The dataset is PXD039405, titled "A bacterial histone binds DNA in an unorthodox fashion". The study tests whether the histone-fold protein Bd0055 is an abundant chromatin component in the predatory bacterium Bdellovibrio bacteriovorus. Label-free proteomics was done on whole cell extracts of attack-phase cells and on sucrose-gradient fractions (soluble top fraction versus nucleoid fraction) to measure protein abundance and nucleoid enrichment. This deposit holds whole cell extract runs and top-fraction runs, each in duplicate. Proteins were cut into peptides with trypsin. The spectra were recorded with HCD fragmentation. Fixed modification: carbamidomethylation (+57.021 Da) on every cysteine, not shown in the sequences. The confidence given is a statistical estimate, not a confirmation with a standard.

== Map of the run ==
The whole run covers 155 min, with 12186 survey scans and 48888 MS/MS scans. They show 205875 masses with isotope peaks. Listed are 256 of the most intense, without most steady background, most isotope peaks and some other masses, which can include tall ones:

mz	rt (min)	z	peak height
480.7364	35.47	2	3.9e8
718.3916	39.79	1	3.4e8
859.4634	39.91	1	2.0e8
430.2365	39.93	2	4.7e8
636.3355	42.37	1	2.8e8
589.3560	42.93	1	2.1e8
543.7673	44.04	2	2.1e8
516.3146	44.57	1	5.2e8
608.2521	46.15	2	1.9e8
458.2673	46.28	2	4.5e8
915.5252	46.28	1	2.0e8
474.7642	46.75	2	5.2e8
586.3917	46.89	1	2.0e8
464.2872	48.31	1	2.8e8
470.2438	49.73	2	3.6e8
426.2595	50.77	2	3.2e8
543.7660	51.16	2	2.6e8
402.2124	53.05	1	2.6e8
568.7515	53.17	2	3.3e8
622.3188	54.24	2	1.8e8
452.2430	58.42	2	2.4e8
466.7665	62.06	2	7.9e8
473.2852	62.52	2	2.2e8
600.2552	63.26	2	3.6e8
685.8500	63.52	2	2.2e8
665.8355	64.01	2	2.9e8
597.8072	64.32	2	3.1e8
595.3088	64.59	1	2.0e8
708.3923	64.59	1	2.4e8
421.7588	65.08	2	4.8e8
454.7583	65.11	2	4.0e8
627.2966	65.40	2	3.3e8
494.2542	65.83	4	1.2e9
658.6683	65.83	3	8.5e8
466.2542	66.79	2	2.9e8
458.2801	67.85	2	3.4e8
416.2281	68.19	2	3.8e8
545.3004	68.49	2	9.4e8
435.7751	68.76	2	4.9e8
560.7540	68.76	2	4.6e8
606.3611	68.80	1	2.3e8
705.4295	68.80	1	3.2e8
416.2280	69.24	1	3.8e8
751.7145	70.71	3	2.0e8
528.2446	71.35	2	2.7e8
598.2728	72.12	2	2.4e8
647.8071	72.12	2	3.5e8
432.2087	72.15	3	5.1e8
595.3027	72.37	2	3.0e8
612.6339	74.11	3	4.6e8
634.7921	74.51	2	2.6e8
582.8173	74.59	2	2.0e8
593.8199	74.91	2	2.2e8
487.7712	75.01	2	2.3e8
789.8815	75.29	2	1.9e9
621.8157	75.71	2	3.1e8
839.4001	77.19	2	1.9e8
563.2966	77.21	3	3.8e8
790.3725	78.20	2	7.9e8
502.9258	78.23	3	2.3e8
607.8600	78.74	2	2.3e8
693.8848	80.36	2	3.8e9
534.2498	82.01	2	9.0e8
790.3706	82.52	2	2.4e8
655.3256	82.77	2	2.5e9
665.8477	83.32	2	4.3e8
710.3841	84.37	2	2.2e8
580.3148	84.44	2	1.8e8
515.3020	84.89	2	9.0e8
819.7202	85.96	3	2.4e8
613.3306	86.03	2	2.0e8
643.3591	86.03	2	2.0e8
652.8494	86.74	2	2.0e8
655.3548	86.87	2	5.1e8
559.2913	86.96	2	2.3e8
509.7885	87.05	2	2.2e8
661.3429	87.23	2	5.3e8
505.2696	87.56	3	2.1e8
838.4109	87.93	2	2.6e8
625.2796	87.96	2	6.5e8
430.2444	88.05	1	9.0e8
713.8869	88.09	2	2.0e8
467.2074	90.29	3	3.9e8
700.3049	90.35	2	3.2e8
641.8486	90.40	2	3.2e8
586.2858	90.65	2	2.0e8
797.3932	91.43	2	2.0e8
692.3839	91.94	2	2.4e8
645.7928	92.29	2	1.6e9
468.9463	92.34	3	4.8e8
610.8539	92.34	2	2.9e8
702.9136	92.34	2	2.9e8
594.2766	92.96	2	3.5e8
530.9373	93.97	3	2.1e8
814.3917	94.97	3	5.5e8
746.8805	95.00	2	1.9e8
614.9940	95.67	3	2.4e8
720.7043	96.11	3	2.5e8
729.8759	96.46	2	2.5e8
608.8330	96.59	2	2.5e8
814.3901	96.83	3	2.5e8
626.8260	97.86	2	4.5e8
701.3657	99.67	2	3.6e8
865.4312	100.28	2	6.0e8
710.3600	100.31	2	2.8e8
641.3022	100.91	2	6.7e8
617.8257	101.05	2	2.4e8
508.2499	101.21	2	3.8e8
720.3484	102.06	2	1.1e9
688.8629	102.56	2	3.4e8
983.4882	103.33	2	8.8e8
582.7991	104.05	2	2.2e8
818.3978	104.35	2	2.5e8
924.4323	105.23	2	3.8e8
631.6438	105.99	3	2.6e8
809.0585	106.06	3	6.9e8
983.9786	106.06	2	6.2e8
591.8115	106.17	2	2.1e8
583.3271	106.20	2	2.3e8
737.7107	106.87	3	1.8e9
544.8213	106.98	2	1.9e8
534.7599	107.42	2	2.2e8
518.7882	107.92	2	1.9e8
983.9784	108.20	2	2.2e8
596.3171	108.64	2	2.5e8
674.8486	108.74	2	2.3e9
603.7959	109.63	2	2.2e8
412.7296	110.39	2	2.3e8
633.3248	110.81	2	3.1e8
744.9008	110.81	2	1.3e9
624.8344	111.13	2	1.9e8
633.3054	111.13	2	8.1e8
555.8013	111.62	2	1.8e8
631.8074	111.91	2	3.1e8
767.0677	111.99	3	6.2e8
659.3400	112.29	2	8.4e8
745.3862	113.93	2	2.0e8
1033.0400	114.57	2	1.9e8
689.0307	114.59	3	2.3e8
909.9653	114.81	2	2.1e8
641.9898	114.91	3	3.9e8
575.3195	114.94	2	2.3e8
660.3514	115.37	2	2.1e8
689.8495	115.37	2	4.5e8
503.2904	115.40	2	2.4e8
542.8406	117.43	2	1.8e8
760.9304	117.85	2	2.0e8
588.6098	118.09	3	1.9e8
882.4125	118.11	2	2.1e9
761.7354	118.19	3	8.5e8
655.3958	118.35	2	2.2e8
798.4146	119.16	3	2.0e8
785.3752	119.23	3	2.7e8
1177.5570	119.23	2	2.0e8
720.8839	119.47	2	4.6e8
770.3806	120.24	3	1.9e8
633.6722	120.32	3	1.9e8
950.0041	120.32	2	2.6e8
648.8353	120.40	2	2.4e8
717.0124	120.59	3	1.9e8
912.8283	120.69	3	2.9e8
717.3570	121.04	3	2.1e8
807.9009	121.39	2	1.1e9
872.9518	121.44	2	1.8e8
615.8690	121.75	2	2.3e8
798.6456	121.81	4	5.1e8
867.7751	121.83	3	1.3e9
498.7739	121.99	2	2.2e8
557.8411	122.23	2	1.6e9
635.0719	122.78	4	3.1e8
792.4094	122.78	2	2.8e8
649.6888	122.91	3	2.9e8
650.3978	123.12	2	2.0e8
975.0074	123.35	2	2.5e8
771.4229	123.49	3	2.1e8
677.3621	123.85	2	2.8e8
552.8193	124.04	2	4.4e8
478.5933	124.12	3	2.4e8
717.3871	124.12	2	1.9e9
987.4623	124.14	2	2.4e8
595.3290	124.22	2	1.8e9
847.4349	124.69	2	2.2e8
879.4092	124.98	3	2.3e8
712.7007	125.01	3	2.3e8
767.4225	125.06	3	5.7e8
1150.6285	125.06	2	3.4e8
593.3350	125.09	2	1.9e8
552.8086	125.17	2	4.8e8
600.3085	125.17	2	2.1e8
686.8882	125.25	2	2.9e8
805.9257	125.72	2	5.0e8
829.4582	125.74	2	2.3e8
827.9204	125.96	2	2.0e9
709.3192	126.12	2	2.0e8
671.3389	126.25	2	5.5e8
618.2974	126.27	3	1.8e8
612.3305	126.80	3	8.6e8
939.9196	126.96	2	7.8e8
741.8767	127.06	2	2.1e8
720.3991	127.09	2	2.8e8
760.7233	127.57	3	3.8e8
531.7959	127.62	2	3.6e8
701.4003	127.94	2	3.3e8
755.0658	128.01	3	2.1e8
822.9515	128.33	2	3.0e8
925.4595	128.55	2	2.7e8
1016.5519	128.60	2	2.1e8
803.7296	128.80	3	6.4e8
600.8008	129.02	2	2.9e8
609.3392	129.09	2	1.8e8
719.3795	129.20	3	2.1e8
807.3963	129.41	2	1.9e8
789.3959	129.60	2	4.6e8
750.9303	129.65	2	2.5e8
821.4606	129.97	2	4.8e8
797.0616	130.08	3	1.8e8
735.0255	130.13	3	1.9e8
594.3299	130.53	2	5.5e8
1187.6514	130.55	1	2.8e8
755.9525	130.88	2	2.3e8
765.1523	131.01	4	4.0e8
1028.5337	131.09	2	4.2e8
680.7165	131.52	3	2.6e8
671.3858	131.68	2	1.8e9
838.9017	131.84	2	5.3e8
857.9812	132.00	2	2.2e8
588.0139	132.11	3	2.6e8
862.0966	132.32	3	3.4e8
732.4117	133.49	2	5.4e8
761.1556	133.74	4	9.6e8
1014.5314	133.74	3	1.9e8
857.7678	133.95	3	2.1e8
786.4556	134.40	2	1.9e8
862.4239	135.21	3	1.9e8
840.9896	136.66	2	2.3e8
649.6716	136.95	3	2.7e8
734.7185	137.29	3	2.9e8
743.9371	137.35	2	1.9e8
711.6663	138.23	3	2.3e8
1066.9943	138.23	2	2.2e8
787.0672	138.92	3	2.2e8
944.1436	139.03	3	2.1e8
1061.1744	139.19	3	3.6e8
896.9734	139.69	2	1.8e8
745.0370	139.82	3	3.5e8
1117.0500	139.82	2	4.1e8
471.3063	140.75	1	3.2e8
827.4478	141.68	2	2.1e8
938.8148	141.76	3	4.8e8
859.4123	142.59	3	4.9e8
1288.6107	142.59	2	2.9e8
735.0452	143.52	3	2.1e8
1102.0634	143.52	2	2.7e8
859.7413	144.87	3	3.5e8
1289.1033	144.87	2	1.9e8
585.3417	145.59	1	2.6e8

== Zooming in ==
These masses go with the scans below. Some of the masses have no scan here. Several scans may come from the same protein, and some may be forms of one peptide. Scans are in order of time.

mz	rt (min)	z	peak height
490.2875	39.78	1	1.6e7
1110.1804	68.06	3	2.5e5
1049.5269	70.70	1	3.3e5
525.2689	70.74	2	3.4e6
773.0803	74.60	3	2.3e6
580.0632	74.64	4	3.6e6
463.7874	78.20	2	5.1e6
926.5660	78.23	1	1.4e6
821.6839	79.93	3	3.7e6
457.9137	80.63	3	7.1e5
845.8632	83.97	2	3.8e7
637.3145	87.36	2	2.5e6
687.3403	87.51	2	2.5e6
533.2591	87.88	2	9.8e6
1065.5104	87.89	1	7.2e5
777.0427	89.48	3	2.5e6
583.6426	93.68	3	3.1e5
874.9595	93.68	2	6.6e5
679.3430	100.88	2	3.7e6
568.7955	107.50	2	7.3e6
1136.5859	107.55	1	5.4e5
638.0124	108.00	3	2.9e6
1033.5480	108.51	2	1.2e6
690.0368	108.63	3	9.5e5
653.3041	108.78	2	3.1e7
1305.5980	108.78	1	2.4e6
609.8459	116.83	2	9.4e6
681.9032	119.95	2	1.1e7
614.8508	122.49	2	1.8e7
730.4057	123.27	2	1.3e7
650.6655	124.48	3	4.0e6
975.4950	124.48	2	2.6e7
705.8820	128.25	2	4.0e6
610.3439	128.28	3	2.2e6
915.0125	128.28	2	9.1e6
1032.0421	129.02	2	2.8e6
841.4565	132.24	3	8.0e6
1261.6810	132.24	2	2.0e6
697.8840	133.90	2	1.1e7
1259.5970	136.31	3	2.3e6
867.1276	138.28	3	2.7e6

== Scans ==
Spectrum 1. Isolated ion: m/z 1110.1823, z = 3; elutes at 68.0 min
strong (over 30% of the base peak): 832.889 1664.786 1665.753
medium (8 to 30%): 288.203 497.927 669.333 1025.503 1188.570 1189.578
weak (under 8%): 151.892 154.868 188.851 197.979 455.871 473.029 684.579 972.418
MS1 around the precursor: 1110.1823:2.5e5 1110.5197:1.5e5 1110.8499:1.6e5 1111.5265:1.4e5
Assignment: YTISPDNVAQM[Oxidation]AVGSNRIFEPVMM[Oxidation]YYDGK - 10%; alternatively YTISPDNVAQMAVGSNRIFEPVM[Oxidation]M[Oxidation]YYDGK - 10%; alternatively YTISPDNVAQM[Oxidation]AVGSNRIFEPVM[Oxidation]MYYDGK - 10%; alternatively something unlisted - 70%
Positional isomers that this scan does not fully resolve.
Fragment ions, taking the likeliest candidate:
832.89,y13++
1664.79,b16+

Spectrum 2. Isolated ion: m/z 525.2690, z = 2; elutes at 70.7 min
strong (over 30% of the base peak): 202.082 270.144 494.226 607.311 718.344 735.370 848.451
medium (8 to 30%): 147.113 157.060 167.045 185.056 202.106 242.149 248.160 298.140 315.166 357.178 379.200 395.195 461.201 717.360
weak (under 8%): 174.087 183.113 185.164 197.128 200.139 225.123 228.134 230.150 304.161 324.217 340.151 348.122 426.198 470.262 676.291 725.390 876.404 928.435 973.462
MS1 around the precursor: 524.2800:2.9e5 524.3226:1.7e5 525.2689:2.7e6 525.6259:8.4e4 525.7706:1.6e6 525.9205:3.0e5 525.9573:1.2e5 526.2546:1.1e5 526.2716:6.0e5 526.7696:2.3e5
Assignment: SNLQLDMTK - 99%
Fragment ions:
147.11,y1+
174.09,a2+
185.06,b2-NH3+
200.14,int(NL-CO)
202.08,b2+
228.13,int(NL)
230.15,y2-H2O+
242.15,int(LQ)
248.16,y2+
298.14,b3-NH3+
304.16,y5++
315.17,b3+
348.12,int(DMT)
357.18,int(QLD)
379.20,y3+
426.20,b4-NH3+
470.26,int(LQLD)
494.23,y4+
607.31,y5+
717.36,y6-H2O+
718.34,y6-NH3+
735.37,y6+
848.45,y7+

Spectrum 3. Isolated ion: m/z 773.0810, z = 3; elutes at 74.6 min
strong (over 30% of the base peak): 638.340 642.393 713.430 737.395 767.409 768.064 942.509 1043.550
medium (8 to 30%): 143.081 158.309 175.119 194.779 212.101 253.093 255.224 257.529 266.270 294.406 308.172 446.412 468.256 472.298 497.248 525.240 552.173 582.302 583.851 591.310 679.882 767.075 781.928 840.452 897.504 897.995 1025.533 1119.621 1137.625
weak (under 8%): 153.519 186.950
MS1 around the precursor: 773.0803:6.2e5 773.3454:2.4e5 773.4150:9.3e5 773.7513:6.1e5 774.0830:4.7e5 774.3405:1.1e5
Assignment: AASTGHLVVSTLHTNDAPGTVIR - 90%
Fragment ions:
143.08,b2+
175.12,y1+
212.10,b3-H2O+
308.17,int(GHL)
497.25,a6+
525.24,b6+
638.34,y12-H2O++
642.39,y6+
713.43,y7+
737.40,b8+
767.08,prec-H2O+++
767.41,prec-NH3+++
840.45,y16++
1025.53,y10-H2O+
1043.55,y10+
1119.62,b12-H2O+
1137.63,b12+

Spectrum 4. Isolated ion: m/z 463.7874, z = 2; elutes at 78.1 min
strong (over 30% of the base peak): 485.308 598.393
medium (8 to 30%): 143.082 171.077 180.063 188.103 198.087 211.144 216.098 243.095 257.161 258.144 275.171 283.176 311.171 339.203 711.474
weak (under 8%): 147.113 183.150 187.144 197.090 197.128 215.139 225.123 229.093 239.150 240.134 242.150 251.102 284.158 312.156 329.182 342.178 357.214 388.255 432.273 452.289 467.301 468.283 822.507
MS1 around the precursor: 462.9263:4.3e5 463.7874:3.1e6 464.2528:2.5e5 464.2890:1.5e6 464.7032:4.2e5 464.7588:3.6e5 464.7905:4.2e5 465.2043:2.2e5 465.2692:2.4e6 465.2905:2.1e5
Assignment: NTLIPLQK - 99%
Fragment ions:
147.11,y1+
183.15,int(IP-CO)
187.14,int(TL-CO)
188.10,a2+
197.13,int(TL-H2O)
198.09,b2-H2O+
211.14,int(IP)
215.14,int(TL)
216.10,b2+
242.15,int(LQ)
257.16,y2-H2O+
258.14,y2-NH3+
275.17,y2+
311.17,b3-H2O+
312.16,b3-NH3+
329.18,b3+
339.20,int(PLQ)
388.26,y3+
452.29,int(IPLQ)
467.30,y4-H2O+
468.28,y4-NH3+
485.31,y4+
598.39,y5+
711.47,y6+

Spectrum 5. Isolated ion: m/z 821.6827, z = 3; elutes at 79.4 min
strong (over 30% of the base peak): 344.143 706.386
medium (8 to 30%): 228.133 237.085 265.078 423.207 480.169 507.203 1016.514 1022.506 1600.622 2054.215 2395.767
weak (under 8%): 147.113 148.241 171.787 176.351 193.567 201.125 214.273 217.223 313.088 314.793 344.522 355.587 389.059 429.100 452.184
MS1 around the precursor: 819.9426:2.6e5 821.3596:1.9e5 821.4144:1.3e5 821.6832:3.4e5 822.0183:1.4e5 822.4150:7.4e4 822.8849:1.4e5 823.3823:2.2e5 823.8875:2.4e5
Assignment: not identified

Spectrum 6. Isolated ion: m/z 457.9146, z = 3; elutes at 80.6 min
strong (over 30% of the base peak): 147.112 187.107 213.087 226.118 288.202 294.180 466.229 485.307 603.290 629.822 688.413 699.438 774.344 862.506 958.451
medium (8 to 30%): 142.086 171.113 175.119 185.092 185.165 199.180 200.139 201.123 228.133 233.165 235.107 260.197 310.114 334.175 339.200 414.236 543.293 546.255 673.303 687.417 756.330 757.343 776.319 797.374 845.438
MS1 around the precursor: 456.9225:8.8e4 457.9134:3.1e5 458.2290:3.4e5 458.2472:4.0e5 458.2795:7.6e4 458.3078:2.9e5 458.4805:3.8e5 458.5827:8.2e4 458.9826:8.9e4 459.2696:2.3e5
Assignment: LGSDHYTLPQLK - 99%
Fragment ions:
147.11,y1+
171.11,b2+
260.20,y2+
339.20,int(LPQ)
485.31,y4+
629.82,y11++
673.30,b6+
699.44,y6+
756.33,b7-H2O+
774.34,b7+
862.51,y7+

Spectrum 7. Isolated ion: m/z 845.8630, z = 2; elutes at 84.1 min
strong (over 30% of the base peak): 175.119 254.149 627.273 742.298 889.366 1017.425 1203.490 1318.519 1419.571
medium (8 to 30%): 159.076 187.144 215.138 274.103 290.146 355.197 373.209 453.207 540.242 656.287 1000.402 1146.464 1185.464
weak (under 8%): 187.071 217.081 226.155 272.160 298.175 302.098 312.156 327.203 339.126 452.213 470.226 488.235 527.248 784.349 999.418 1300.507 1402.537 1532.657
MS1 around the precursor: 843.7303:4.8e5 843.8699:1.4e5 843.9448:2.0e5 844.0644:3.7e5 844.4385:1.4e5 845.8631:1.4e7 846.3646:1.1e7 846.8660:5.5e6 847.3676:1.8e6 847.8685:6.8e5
Assignment: unidentified

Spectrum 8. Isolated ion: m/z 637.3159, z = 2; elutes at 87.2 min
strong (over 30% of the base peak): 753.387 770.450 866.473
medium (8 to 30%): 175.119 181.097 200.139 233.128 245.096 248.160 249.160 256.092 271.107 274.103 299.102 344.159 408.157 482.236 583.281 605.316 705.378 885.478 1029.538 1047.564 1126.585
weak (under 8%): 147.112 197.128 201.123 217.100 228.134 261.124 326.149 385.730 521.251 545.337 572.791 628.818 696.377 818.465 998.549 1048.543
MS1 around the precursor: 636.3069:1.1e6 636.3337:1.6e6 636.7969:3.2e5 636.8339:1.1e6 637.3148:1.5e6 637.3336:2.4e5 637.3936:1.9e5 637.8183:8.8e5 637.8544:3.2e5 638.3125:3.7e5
Assignment: M[Oxidation]PYIGLTGSYR - 99%
Fragment ions:
175.12,y1+
181.10,b2-CH4SO+
217.10,a2+
233.13,int(PY-CO)
245.10,b2+
261.12,int(PY)
344.16,b3-CH4SO+
408.16,b3+
482.24,y4+
583.28,y5+
605.32,prec-CH4SO++
696.38,y6+
753.39,y7+
866.47,y8+
1029.54,y9+
1126.59,y10+

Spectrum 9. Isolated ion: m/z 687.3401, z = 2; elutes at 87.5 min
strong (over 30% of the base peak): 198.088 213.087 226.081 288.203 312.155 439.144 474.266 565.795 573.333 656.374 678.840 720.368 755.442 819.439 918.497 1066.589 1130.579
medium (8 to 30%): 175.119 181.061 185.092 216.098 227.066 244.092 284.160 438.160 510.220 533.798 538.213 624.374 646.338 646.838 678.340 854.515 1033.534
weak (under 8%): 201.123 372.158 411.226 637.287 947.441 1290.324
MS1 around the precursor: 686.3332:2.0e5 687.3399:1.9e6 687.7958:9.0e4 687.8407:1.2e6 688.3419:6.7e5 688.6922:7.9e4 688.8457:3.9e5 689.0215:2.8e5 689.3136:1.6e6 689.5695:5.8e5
Assignment: QDPDVVM[Oxidation]VGEIR - 99%
Fragment ions:
175.12,y1+
185.09,int(DP-CO)
213.09,int(DP)
216.10,a2+
226.08,b2-H2O+
227.07,b2-NH3+
244.09,b2+
288.20,y2+
312.16,int(PDV)
411.23,int(PDVV)
438.16,b4-H2O+
439.14,b4-NH3+
474.27,y4+
533.80,y10-CH4SO++
538.21,b5-NH3+
565.80,y10++
573.33,y5+
637.29,b6-NH3+
656.37,y6-CH4SO+
678.34,prec-H2O++
678.84,prec-H2O++ isotope
720.37,y6+
755.44,y7-CH4SO+
819.44,y7+
918.50,y8+
1033.53,y9+
1066.59,y10-CH4SO+
1130.58,y10+

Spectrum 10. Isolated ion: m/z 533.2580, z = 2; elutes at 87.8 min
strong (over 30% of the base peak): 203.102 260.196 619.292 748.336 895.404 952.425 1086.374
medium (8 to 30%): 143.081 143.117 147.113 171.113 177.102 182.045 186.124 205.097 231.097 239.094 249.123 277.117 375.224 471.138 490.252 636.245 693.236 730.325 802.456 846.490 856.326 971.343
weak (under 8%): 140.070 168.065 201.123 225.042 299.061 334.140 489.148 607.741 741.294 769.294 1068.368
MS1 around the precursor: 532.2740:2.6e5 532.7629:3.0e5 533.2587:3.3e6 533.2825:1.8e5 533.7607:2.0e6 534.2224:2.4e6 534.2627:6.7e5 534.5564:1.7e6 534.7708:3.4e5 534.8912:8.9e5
Assignment: LGFEEDDLK - 99%
Fragment ions:
143.12,a2+
147.11,y1+
171.11,b2+
177.10,int(GF-CO)
205.10,int(GF)
249.12,int(FE-CO)
260.20,y2+
277.12,int(FE)
334.14,int(GFE)
375.22,y3+
489.15,int(EEDD)
490.25,y4+
619.29,y5+
730.33,y6-H2O+
748.34,y6+
895.40,y7+
952.43,y8+

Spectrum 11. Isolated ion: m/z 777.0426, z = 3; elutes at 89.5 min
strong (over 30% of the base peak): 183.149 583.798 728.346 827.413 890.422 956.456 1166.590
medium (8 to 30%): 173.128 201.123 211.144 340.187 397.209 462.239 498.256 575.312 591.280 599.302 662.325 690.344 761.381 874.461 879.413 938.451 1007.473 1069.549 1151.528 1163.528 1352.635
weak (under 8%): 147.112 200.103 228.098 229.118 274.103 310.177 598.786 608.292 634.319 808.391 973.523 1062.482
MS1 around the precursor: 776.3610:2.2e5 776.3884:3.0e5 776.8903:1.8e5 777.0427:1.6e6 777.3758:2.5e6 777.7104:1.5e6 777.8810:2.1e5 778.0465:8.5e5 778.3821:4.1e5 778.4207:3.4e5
Assignment: no peptide assigned

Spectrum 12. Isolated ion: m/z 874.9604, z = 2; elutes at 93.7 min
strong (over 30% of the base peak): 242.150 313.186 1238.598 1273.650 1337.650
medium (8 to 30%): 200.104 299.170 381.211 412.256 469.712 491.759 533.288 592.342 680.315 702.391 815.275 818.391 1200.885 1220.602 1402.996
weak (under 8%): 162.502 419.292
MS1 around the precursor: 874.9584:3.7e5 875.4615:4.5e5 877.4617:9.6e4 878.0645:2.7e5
Assignment: IQAVVGTESAIM[Oxidation]SGIEK - 90%
Fragment ions:
200.10,int(QA)
242.15,b2+
299.17,int(QAV)
313.19,b3+
412.26,b4+
533.29,y5+
680.32,y6+
1220.60,y12-H2O+
1238.60,y12+
1273.65,y13-CH4SO+
1337.65,y13+

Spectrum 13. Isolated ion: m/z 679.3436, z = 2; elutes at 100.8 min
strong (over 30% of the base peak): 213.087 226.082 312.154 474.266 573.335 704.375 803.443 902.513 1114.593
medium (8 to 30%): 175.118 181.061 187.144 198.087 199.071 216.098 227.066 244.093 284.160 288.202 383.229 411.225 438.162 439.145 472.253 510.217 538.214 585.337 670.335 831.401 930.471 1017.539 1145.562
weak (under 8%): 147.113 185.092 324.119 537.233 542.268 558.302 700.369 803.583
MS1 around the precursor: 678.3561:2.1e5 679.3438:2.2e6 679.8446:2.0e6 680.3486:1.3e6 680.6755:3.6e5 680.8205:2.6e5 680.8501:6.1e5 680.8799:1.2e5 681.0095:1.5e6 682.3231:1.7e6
Compared with scan 9, this peptide measures about 15.99 Da lighter. The peaks in common include that scan's b2+, y1+, y2+, y4+ and y5+. Moved by the same mass: scan 9's y6+ to 704.38, y7+ to 803.44, y8+ to 902.51, y9+ to 1017.54, y10+ to 1114.59.
Assignment: QDPDVVMVGEIR - 99%
Fragment ions:
175.12,y1+
185.09,int(DP-CO)
213.09,int(DP)
216.10,a2+
226.08,b2-H2O+
227.07,b2-NH3+
244.09,b2+
288.20,y2+
312.15,int(PDV)
324.12,b3-NH3+
411.23,int(PDVV)
438.16,b4-H2O+
439.15,b4-NH3+
474.27,y4+
537.23,b5-H2O+
538.21,b5-NH3+
542.27,int(PDVVM)
573.34,y5+
670.34,prec-H2O++
704.38,y6+
803.44,y7+
902.51,y8+
1017.54,y9+
1114.59,y10+

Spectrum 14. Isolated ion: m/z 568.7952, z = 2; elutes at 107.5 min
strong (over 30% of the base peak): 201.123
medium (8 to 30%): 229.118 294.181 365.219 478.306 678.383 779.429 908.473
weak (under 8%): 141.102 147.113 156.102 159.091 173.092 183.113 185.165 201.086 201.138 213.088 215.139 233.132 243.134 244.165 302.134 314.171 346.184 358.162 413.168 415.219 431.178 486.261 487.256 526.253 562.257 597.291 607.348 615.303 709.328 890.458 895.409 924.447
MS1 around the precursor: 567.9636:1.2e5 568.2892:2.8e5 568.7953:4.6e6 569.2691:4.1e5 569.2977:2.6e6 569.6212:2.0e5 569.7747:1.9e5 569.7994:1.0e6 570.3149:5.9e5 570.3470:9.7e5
Assignment: DLETAEIAFK - 99%
Fragment ions:
147.11,y1+
173.09,int(TA)
201.09,int(AE)
201.12,a2+
215.14,int(LE-CO)
229.12,b2+
243.13,int(LE)
294.18,y2+
302.13,int(ETA)
314.17,int(AEI)
358.16,b3+
365.22,y3+
415.22,int(LETA)
431.18,int(ETAE)
478.31,y4+
607.35,y5+
678.38,y6+
779.43,y7+
890.46,y8-H2O+
908.47,y8+

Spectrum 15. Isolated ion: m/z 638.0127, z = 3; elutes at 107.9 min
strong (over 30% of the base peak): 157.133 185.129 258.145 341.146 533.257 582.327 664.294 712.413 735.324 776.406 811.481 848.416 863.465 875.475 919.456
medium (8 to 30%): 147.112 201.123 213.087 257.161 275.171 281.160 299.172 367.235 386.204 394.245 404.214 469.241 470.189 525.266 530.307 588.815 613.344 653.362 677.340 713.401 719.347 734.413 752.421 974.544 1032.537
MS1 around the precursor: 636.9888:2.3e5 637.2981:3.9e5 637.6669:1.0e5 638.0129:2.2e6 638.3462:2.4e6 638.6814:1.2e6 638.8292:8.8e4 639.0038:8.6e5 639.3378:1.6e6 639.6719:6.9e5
Assignment: QGLLKPDQLALAMEEQK - 99%
Fragment ions:
147.11,y1+
213.09,int(PD)
257.16,y2-H2O+
258.15,y2-NH3+
275.17,y2+
281.16,b3-H2O+
299.17,b3+
341.15,int(PDQ)
386.20,y3-H2O+
394.25,b4-H2O+
404.21,y3+
469.24,int(KPDQ)
525.27,int(PDQLA)
533.26,y4+
664.29,y5+
734.41,b7-H2O+
735.32,y6+
752.42,b7+
848.42,y7+
863.47,b8-NH3+
919.46,y8+
1032.54,y9+
Probably mixed in: IASLSPEDQVVVM[Oxidation]QNLR [z=3] - b2+ 185.13, y4+ 530.31, y5+ 677.34, y6+ 776.41, y7+ 875.48, y8+ 974.54

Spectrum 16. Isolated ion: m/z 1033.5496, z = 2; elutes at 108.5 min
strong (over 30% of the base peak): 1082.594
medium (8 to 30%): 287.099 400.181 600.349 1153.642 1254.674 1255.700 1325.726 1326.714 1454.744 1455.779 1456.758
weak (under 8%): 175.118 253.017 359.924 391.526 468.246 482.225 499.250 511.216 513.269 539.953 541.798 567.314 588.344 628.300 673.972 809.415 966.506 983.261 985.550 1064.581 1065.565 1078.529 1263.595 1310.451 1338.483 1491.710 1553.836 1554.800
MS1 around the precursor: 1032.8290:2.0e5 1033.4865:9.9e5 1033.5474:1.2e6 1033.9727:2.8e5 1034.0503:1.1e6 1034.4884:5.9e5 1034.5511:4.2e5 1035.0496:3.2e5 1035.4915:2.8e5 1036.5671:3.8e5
Assignment: IDGNLVEATAPPAGTAAAIASR - 90%
Fragment ions:
175.12,y1+
287.10,int(DGN)
400.18,b4+
513.27,b5+
541.80,y12++
588.34,y6+
966.51,b10-H2O+
985.55,y11+
1064.58,y12-H2O+
1065.57,y12-NH3+
1082.59,y12+
1153.64,y13+
1254.67,y14+
1325.73,y15+
1454.74,y16+
1553.84,y17+

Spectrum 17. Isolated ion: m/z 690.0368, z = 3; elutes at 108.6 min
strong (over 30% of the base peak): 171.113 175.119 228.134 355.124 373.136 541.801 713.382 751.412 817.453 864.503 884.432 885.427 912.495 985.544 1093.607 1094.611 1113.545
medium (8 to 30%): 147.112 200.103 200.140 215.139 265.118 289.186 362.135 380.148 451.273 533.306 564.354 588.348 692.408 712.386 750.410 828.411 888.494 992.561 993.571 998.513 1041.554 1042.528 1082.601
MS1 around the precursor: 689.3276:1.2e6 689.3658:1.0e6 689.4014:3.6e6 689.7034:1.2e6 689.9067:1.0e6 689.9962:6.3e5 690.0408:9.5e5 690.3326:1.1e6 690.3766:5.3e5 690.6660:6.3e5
Assignment: IDGNLVEATAPPAGTAAAIASR isolated at M+2 - 90%
Fragment ions:
175.12,y1+
541.80,y12++
588.35,y6+
817.45,y9+
888.49,y10+
985.54,y11+
1082.60,y12+

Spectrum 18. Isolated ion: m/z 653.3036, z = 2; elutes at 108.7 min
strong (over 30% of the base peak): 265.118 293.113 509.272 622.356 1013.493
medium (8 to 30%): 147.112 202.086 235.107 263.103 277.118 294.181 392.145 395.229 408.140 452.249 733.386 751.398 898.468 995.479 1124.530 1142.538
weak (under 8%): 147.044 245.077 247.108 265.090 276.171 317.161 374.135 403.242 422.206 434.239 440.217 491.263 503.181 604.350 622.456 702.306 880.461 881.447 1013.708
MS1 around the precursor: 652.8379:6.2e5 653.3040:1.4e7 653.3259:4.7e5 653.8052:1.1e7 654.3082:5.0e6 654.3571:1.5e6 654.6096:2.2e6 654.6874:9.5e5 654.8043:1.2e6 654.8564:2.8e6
Assignment: YEDFELGGTFK - 99%
Fragment ions:
147.11,y1+
235.11,int(DF-CO)
245.08,int(ED)
263.10,int(DF)
265.12,a2+
276.17,y2-H2O+
277.12,int(FE)
293.11,b2+
294.18,y2+
374.14,int(EDF-H2O)
392.15,int(EDF)
395.23,y3+
408.14,b3+
434.24,y4-H2O+
452.25,y4+
491.26,y5-H2O+
509.27,y5+
604.35,y6-H2O+
622.36,y6+
733.39,y7-H2O+
751.40,y7+
880.46,y8-H2O+
881.45,y8-NH3+
898.47,y8+
995.48,y9-H2O+
1013.49,y9+
1124.53,y10-H2O+
1142.54,y10+

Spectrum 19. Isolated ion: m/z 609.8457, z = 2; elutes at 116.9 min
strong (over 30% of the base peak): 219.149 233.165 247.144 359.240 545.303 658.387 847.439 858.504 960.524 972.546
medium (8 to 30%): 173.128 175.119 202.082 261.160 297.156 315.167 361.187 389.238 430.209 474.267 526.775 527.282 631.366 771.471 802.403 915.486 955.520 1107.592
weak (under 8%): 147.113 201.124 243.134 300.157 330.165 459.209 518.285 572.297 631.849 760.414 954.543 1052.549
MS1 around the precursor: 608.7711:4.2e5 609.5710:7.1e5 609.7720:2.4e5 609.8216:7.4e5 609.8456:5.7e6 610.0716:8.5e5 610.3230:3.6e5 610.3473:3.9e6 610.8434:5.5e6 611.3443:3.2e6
Assignment: FVNSILADAIR - 99%
Fragment ions:
173.13,int(SI-CO)
175.12,y1+
201.12,int(SI)
202.08,int(NS)
219.15,a2+
247.14,b2+
297.16,int(NSI-H2O)
300.16,int(LAD)
315.17,int(NSI)
359.24,y3+
361.19,b3+
430.21,b4-H2O+
474.27,y4+
545.30,y5+
658.39,y6+
771.47,y7+
858.50,y8+
954.54,y9-H2O+
955.52,y9-NH3+
972.55,y9+
Probably mixed in: IFISELELEK [z=2] - y1+ 147.11, b2+ 261.16, y3+ 389.24, y4+ 518.29, y5+ 631.37, y7+ 847.44, y8+ 960.52, y9+ 1107.59

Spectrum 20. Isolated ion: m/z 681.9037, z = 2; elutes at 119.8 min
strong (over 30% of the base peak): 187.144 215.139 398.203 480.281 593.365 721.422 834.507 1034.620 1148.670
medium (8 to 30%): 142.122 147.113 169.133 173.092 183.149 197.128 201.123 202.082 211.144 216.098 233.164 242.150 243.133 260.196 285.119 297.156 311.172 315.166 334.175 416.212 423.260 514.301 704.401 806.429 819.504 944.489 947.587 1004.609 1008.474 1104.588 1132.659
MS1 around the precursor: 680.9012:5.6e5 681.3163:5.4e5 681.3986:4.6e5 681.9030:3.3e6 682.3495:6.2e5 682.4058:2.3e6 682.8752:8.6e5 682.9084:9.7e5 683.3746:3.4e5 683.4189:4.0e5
Assignment: LTNSIIQLGYLK - 99%
Fragment ions:
147.11,y1+
187.14,a2+
197.13,b2-H2O+
201.12,int(SI)
202.08,int(NS)
215.14,b2+
216.10,int(TN)
242.15,int(IQ)
260.20,y2+
297.16,int(NSI-H2O)
311.17,b3-H2O+
315.17,int(NSI)
334.18,int(LGY)
398.20,b4-H2O+
416.21,b4+
423.26,y3+
480.28,y4+
593.37,y5+
704.40,y6-NH3+
721.42,y6+
834.51,y7+
947.59,y8+
1034.62,y9+
1148.67,y10+

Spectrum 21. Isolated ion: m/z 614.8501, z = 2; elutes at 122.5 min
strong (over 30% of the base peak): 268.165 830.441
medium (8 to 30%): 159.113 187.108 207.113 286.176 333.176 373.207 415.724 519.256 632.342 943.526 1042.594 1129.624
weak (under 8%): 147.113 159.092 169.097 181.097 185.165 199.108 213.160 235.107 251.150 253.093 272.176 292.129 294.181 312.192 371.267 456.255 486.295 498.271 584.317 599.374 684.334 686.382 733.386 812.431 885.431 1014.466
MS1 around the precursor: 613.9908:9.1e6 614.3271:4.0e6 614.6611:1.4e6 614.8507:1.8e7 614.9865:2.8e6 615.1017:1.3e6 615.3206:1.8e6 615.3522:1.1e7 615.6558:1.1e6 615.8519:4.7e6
Assignment: VSVLPTLWGEK - 99%
Fragment ions:
147.11,y1+
159.09,Imm-W
159.11,a2+
169.10,b2-H2O+
181.10,int(PT-H2O)
185.17,int(VL-CO)
187.11,b2+
199.11,int(PT)
213.16,int(VL)
268.17,b3-H2O+
286.18,b3+
294.18,int(LPT-H2O)
312.19,int(LPT)
333.18,y3+
415.72,y7++
498.27,int(PTLW)
519.26,y4+
632.34,y5+
684.33,int(PTLWGE)
733.39,y6+
812.43,y7-H2O+
830.44,y7+
943.53,y8+
1042.59,y9+
1129.62,y10+

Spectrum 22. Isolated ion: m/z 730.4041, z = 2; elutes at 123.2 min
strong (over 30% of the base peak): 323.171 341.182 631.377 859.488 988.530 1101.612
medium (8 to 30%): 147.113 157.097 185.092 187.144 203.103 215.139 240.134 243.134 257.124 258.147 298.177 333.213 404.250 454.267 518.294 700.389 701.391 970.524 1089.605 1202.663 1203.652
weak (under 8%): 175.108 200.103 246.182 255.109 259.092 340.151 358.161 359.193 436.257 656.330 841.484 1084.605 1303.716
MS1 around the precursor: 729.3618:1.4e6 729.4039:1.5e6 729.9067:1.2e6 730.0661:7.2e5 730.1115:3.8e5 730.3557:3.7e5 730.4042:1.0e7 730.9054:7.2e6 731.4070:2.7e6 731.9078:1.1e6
Assignment: GVTTIEEVLNASVK - 99%
Fragment ions:
147.11,y1+
157.10,b2+
175.11,int(TT-CO)
185.09,int(TT-H2O)
187.14,int(TI-CO)
203.10,int(TT)
215.14,int(TI)
240.13,b3-H2O+
243.13,int(IE)
246.18,y2+
258.15,b3+
259.09,int(EE)
333.21,y3+
340.15,int(EEV-H2O)
341.18,b4-H2O+
358.16,int(EEV)
359.19,b4+
404.25,y4+
454.27,b5-H2O+
518.29,y5+
631.38,y6+
841.48,y8-H2O+
859.49,y8+
970.52,y9-H2O+
988.53,y9+
1101.61,y10+
1202.66,y11+
1303.72,y12+

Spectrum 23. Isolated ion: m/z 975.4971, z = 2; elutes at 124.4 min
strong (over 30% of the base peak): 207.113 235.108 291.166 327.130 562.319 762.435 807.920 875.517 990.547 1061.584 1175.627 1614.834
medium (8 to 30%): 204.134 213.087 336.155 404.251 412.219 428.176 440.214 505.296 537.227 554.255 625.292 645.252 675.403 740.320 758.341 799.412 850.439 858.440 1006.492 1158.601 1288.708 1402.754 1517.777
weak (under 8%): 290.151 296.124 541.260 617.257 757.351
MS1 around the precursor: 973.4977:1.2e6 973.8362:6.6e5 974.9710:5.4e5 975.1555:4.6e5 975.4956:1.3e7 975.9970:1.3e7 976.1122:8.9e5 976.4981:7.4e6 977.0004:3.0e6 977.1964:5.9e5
Assignment: SFTPDNINADISLGTLSGK - 99%
Fragment ions:
204.13,y2+
207.11,a2+
213.09,int(PD)
235.11,b2+
291.17,y3+
327.13,int(PDN)
336.16,b3+
404.25,y4+
428.18,int(TPDN)
440.21,int(PDNI)
505.30,y5+
554.26,int(PDNIN)
562.32,y6+
625.29,int(PDNINA)
645.25,b6-NH3+
675.40,y7+
757.35,b7-H2O+
758.34,b7-NH3+
762.44,y8+
799.41,y16-NH3++
807.92,y16++
858.44,y17++
875.52,y9+
990.55,y10+
1061.58,y11+
1158.60,y12-NH3+
1175.63,y12+
1288.71,y13+
1402.75,y14+
1517.78,y15+
1614.83,y16+

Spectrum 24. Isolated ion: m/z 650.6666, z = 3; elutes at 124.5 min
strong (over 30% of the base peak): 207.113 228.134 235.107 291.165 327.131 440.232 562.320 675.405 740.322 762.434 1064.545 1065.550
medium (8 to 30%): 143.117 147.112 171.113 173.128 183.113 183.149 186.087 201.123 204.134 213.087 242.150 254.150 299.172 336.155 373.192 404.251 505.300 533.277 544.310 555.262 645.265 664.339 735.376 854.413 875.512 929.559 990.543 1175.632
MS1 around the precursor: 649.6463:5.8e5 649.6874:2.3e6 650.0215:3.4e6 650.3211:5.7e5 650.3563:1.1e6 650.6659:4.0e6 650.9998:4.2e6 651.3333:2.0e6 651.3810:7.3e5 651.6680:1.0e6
The same neutral mass as scan 23, at another charge and at about the same time. Shared peaks include that scan's y4+, y5+, y6+, y7+, y8+, y9+, y10+ and y12+.
Assignment: SFTPDNINADISLGTLSGK - 99%
Fragment ions:
143.12,int(LG-CO)
147.11,y1+
171.11,int(LG)
173.13,int(IS-CO)
183.11,int(IS-H2O)
186.09,int(NA)
201.12,int(IS)
204.13,y2+
207.11,a2+
213.09,int(PD)
228.13,int(NI)
235.11,b2+
291.17,y3+
299.17,int(INA)
327.13,int(PDN)
336.16,b3+
404.25,y4+
505.30,y5+
544.31,y6-H2O+
562.32,y6+
675.41,y7+
762.43,y8+
875.51,y9+
990.54,y10+
1175.63,y12+

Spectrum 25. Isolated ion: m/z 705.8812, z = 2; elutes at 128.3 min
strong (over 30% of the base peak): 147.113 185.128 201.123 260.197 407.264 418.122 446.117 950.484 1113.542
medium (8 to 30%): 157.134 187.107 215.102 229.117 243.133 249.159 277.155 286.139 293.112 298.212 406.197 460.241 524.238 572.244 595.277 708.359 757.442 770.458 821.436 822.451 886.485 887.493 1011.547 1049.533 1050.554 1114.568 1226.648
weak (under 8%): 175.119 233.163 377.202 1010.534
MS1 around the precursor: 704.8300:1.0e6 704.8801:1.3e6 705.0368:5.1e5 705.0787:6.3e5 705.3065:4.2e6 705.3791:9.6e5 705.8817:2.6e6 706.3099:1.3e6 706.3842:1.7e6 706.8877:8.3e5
Assignment: LAIYELLAM[Oxidation]TEK - 99%
Fragment ions:
147.11,y1+
157.13,a2+
185.13,b2+
298.21,b3+
377.20,y3+
406.20,int(IYE)
460.24,y4-CH4SO+
524.24,y4+
595.28,y5+
708.36,y6+
757.44,y7-CH4SO+
821.44,y7+
886.49,y8-CH4SO+
950.48,y8+
1113.54,y9+

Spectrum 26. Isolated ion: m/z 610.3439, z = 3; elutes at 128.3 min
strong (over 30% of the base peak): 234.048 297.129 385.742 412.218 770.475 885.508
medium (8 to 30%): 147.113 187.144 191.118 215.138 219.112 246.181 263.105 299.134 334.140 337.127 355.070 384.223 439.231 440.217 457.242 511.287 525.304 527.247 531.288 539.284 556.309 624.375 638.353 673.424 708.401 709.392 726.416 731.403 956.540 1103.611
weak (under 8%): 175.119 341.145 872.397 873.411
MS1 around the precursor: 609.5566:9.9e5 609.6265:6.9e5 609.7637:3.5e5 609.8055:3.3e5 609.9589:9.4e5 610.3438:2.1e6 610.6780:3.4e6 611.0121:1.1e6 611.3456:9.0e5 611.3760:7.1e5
Assignment: AGNTLVVAFADPSNIIVK - 99%
Fragment ions:
147.11,y1+
187.14,int(TL-CO)
191.12,int(AF-CO)
215.14,int(TL)
219.11,int(AF)
246.18,y2+
299.13,int(PSN)
334.14,int(FAD)
385.74,y7++
412.22,int(PSNI)
439.23,b5-H2O+
440.22,b5-NH3+
457.24,b5+
525.30,int(PSNII)
539.28,b6-NH3+
556.31,b6+
624.38,int(PSNIIV)
638.35,b7-NH3+
673.42,y6+
708.40,b8-H2O+
709.39,b8-NH3+
726.42,b8+
770.48,y7+
885.51,y8+
956.54,y9+
1103.61,y10+

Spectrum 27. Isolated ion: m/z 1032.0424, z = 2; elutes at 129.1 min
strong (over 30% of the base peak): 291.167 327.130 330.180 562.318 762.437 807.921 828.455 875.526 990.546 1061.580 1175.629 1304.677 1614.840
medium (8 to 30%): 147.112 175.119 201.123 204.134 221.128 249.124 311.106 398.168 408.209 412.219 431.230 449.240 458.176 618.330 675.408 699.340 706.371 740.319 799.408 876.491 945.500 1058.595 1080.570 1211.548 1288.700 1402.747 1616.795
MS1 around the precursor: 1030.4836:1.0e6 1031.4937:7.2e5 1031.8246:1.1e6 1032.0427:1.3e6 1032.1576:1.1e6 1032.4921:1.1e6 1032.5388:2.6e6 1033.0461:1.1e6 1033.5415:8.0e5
Against scan 23, the neutral mass is about 113.09 Da heavier. The peaks in common include scan 23's y9+, y10+, y11+, y12+, y13+, y14+, y16+ and y16++. Moved by the same mass: that scan's b3+ to 449.24 (b4+ here).
Assignment: LSFTPDNINADISLGTLSGK - 90%
Fragment ions:
147.11,y1+
201.12,b2+
204.13,y2+
221.13,int(FT-CO)
249.12,int(FT)
291.17,y3+
327.13,int(PDN)
330.18,b3-H2O+
431.23,b4-H2O+
449.24,b4+
562.32,y6+
675.41,y7+
762.44,y8+
799.41,y16-NH3++
807.92,y16++
875.53,y9+
990.55,y10+
1061.58,y11+
1175.63,y12+
1288.70,y13+
1402.75,y14+
1614.84,y16+

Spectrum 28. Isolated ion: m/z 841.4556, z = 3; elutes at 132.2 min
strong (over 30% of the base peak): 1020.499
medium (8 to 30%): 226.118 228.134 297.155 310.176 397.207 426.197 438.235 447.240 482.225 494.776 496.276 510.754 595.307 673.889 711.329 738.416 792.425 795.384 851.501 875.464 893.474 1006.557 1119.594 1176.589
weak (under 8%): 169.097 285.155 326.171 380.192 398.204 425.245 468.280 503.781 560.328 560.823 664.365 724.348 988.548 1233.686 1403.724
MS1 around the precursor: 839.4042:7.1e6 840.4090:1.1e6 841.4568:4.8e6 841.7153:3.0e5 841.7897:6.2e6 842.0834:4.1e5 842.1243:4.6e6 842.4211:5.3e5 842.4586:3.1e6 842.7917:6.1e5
Assignment: APVEVPAQTLLNLGVPQAEIGDYK - 98%
Fragment ions:
169.10,b2+
226.12,int(PQ)
228.13,int(LN)
285.16,int(NLG)
297.16,int(PAQ)
310.18,y2+
326.17,int(PVE)
397.21,b4+
398.20,int(PAQT)
426.20,int(PQAE)
468.28,a5+
482.23,y4+
496.28,b5+
510.75,y9++
595.31,y5+
664.37,b7+
724.35,y6+
792.43,b8+
795.38,y7+
875.46,b9-H2O+
893.47,b9+
988.55,b10-H2O+
1006.56,b10+
1020.50,y9+
1119.59,y21-NH3++
1176.59,y11+
1233.69,b12+
1403.72,y13+

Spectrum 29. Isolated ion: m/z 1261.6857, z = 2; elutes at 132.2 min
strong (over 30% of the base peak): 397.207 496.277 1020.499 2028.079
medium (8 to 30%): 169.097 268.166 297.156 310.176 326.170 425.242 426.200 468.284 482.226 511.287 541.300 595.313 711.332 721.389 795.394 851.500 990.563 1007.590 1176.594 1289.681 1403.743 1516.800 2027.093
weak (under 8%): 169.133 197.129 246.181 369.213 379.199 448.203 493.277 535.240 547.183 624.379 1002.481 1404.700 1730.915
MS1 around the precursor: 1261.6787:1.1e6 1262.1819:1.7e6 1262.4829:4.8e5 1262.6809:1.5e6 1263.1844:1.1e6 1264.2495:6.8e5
The same neutral mass as scan 28, in a different charge state and at about the same time. Recurring here: scan 28's b5+, y2+, y4+, y5+, y7+, y9+, y11+ and y13+.
Assignment: APVEVPAQTLLNLGVPQAEIGDYK - 90%
Fragment ions:
169.10,b2+
169.13,int(PV-CO)
197.13,int(PV)
268.17,b3+
297.16,int(PAQ)
310.18,y2+
326.17,int(PVE)
369.21,a4+
379.20,b4-H2O+
397.21,b4+
425.24,int(PVEV)
426.20,int(PQAE)
468.28,a5+
482.23,y4+
496.28,b5+
511.29,int(PAQTL)
595.31,y5+
795.39,y7+
1002.48,y9-H2O+
1020.50,y9+
1176.59,y11+
1289.68,y12+
1403.74,y13+
1516.80,y14+
1730.92,y16+
2027.09,y19+
2028.08,y19+ isotope

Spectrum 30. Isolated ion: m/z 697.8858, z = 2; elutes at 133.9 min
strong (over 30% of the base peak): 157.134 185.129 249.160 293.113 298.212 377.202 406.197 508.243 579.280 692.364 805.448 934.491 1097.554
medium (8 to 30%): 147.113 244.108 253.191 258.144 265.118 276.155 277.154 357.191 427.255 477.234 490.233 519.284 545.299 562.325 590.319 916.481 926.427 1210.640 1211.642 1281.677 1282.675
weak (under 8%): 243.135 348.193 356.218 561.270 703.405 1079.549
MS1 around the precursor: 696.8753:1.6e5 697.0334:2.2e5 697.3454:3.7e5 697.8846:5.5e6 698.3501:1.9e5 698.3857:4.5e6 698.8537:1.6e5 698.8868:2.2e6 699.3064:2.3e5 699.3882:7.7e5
Compared with scan 25, the neutral mass is about 15.99 Da lighter. Recurring here: scan 25's b2+, b3+, y1+ and y3+. Moved by the same mass: that scan's y4+ to 508.24, y5+ to 579.28, y6+ to 692.36, y7+ to 805.45, y8+ to 934.49.
Assignment: LAIYELLAMTEK - 99%
Fragment ions:
147.11,y1+
157.13,a2+
185.13,b2+
243.14,int(EL)
249.16,int(IY-CO)
258.14,y2-H2O+
265.12,int(YE-CO)
276.16,y2+
277.15,int(IY)
293.11,int(YE)
298.21,b3+
348.19,int(AIY)
356.22,int(ELL)
377.20,y3+
406.20,int(IYE)
427.26,int(ELLA)
477.23,int(AIYE)
490.23,y4-H2O+
508.24,y4+
519.28,int(IYEL)
561.27,y5-H2O+
562.33,a5+
579.28,y5+
590.32,b5+
692.36,y6+
703.41,b6+
805.45,y7+
916.48,y8-H2O+
934.49,y8+
1079.55,y9-H2O+
1097.55,y9+
1210.64,y10+
1211.64,y10+ isotope
1281.68,y11+
1282.68,y11+ isotope

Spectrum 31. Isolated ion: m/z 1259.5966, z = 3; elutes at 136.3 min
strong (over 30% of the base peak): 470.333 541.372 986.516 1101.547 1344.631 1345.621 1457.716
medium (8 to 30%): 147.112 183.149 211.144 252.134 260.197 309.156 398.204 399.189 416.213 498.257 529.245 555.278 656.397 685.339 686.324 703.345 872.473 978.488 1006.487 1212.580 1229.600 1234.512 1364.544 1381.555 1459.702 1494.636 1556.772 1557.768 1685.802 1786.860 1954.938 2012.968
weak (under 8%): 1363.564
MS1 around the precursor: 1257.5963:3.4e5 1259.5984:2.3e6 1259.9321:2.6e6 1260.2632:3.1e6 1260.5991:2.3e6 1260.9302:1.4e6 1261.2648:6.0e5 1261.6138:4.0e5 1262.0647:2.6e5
Assignment: SLNTMGVGDEDDFILSAGPATEVIDQDGGSEDAPIIK - 99%
Fragment ions:
147.11,y1+
183.15,int(PI-CO)
211.14,int(PI)
260.20,y2+
398.20,b4-H2O+
399.19,b4-NH3+
416.21,b4+
470.33,y4+
498.26,int(PATEV)
529.25,b5-H2O+
541.37,y5+
656.40,y6+
685.34,b7-H2O+
686.32,b7-NH3+
703.35,b7+
872.47,y8+
986.52,y10+
1006.49,y20++
1101.55,y11+
1212.58,y12-NH3+
1229.60,y12+
1344.63,y13+
1363.56,b13-H2O+
1364.54,b13-NH3+
1381.56,b13+
1457.72,y14+
1494.64,b14+
1556.77,y15+
1557.77,y15+ isotope
1685.80,y16+
1786.86,y17+
1954.94,y19+

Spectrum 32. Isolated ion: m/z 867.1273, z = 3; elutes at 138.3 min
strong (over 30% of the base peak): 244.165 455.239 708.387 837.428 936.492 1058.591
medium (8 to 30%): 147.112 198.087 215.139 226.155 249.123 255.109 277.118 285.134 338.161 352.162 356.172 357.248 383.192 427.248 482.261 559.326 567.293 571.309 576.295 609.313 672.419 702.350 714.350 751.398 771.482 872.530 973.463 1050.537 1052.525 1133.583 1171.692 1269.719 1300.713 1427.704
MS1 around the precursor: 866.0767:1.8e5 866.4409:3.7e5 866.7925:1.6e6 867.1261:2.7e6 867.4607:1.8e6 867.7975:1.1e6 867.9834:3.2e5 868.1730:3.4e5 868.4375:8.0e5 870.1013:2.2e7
Assignment: HFAVPGVEVNTFEIDATVIAMIPK isolated at M+1 - 99%
Fragment ions:
147.11,y1+
226.16,y2-H2O+
244.17,y2+
249.12,int(TF)
277.12,int(FE)
285.13,b2+
338.16,b3-H2O+
356.17,b3+
357.25,y3+
383.19,int(PGVE)
427.25,a4+
455.24,b4+
482.26,int(PGVEV)
559.33,y5+
567.29,b11-H2O++
576.30,b11++
609.31,b6+
672.42,y6+
708.39,b7+
714.35,b13++
771.48,y7+
837.43,b8+
872.53,y8+
936.49,b9+
1050.54,b10+
1058.59,y10+
1133.58,b11-H2O+
1300.71,y12+
1427.70,b13+

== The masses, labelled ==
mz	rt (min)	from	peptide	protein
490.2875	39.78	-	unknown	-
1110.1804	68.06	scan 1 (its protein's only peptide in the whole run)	YTISPDNVAQM[Oxidation]AVGSNRIFEPVMM[Oxidation]YYDGK (only a guess)	Poxvirus G6 (A0A150WQA8), if the peptide is right (rests on one peptide)
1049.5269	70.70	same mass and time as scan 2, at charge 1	SNLQLDMTK	pilB
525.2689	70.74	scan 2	SNLQLDMTK	pilB
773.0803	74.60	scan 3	AASTGHLVVSTLHTNDAPGTVIR	pilB
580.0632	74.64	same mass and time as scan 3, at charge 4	AASTGHLVVSTLHTNDAPGTVIR	pilB
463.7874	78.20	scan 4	NTLIPLQK	pilB
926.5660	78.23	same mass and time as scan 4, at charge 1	NTLIPLQK	pilB
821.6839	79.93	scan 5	unknown	-
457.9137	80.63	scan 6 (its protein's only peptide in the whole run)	LGSDHYTLPQLK	Transmembrane signal peptide protein (Q6ML04) (rests on one peptide)
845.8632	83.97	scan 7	unknown	-
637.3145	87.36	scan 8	M[Oxidation]PYIGLTGSYR	ompT
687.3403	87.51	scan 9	QDPDVVM[Oxidation]VGEIR	pilB
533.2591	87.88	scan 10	LGFEEDDLK	pilB
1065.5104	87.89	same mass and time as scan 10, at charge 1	LGFEEDDLK	pilB
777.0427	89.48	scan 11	unknown	-
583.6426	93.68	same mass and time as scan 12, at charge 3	IQAVVGTESAIM[Oxidation]SGIEK	pilB
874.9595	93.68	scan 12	IQAVVGTESAIM[Oxidation]SGIEK	pilB
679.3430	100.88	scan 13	QDPDVVMVGEIR	pilB
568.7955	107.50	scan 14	DLETAEIAFK	pilB
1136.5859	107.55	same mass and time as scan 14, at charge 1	DLETAEIAFK	pilB
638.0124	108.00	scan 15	QGLLKPDQLALAMEEQK	pilB
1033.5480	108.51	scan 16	IDGNLVEATAPPAGTAAAIASR	pilB
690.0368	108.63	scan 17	IDGNLVEATAPPAGTAAAIASR isolated at M+2	pilB
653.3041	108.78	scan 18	YEDFELGGTFK	ompT
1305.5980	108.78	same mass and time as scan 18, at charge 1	YEDFELGGTFK	ompT
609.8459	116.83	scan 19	FVNSILADAIR	pilB
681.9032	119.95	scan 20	LTNSIIQLGYLK	pilB
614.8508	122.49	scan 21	VSVLPTLWGEK	pilB
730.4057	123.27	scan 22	GVTTIEEVLNASVK	pilB
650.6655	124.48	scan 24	SFTPDNINADISLGTLSGK	ompT
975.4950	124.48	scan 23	SFTPDNINADISLGTLSGK	ompT
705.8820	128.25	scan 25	LAIYELLAM[Oxidation]TEK	pilB
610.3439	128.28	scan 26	AGNTLVVAFADPSNIIVK	pilB
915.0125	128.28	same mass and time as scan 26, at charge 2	AGNTLVVAFADPSNIIVK	pilB
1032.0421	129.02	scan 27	LSFTPDNINADISLGTLSGK	ompT
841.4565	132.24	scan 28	APVEVPAQTLLNLGVPQAEIGDYK	pilB
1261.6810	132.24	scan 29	APVEVPAQTLLNLGVPQAEIGDYK	pilB
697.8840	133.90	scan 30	LAIYELLAMTEK	pilB
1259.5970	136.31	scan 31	SLNTMGVGDEDDFILSAGPATEVIDQDGGSEDAPIIK	pilB
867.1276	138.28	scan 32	HFAVPGVEVNTFEIDATVIAMIPK isolated at M+1	pilB

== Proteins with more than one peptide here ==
- Scans 2, 3, 4, 9, 10, 12, 13, 14, 15, 16, 17, 19, 20, 21, 22, 25, 26, 28, 29, 30, 31 and 32: 18 peptides of Type IV pilus biogenesis protein PilB (pilB, Q6MMW4). These scans cover residues 13-29, 35-46, 57-80, 86-111, 122-138, 148-195, 216-237, 270-280, 289-306, 384-428, 461-484, 503-514 and 551-564 of its 566 residues.
- Scans 8, 18, 23, 24 and 27: 4 peptides of Protease 7 (ompT, P09169, Escherichia coli). These scans cover residues 25-44 and 198-219 of its 317 residues.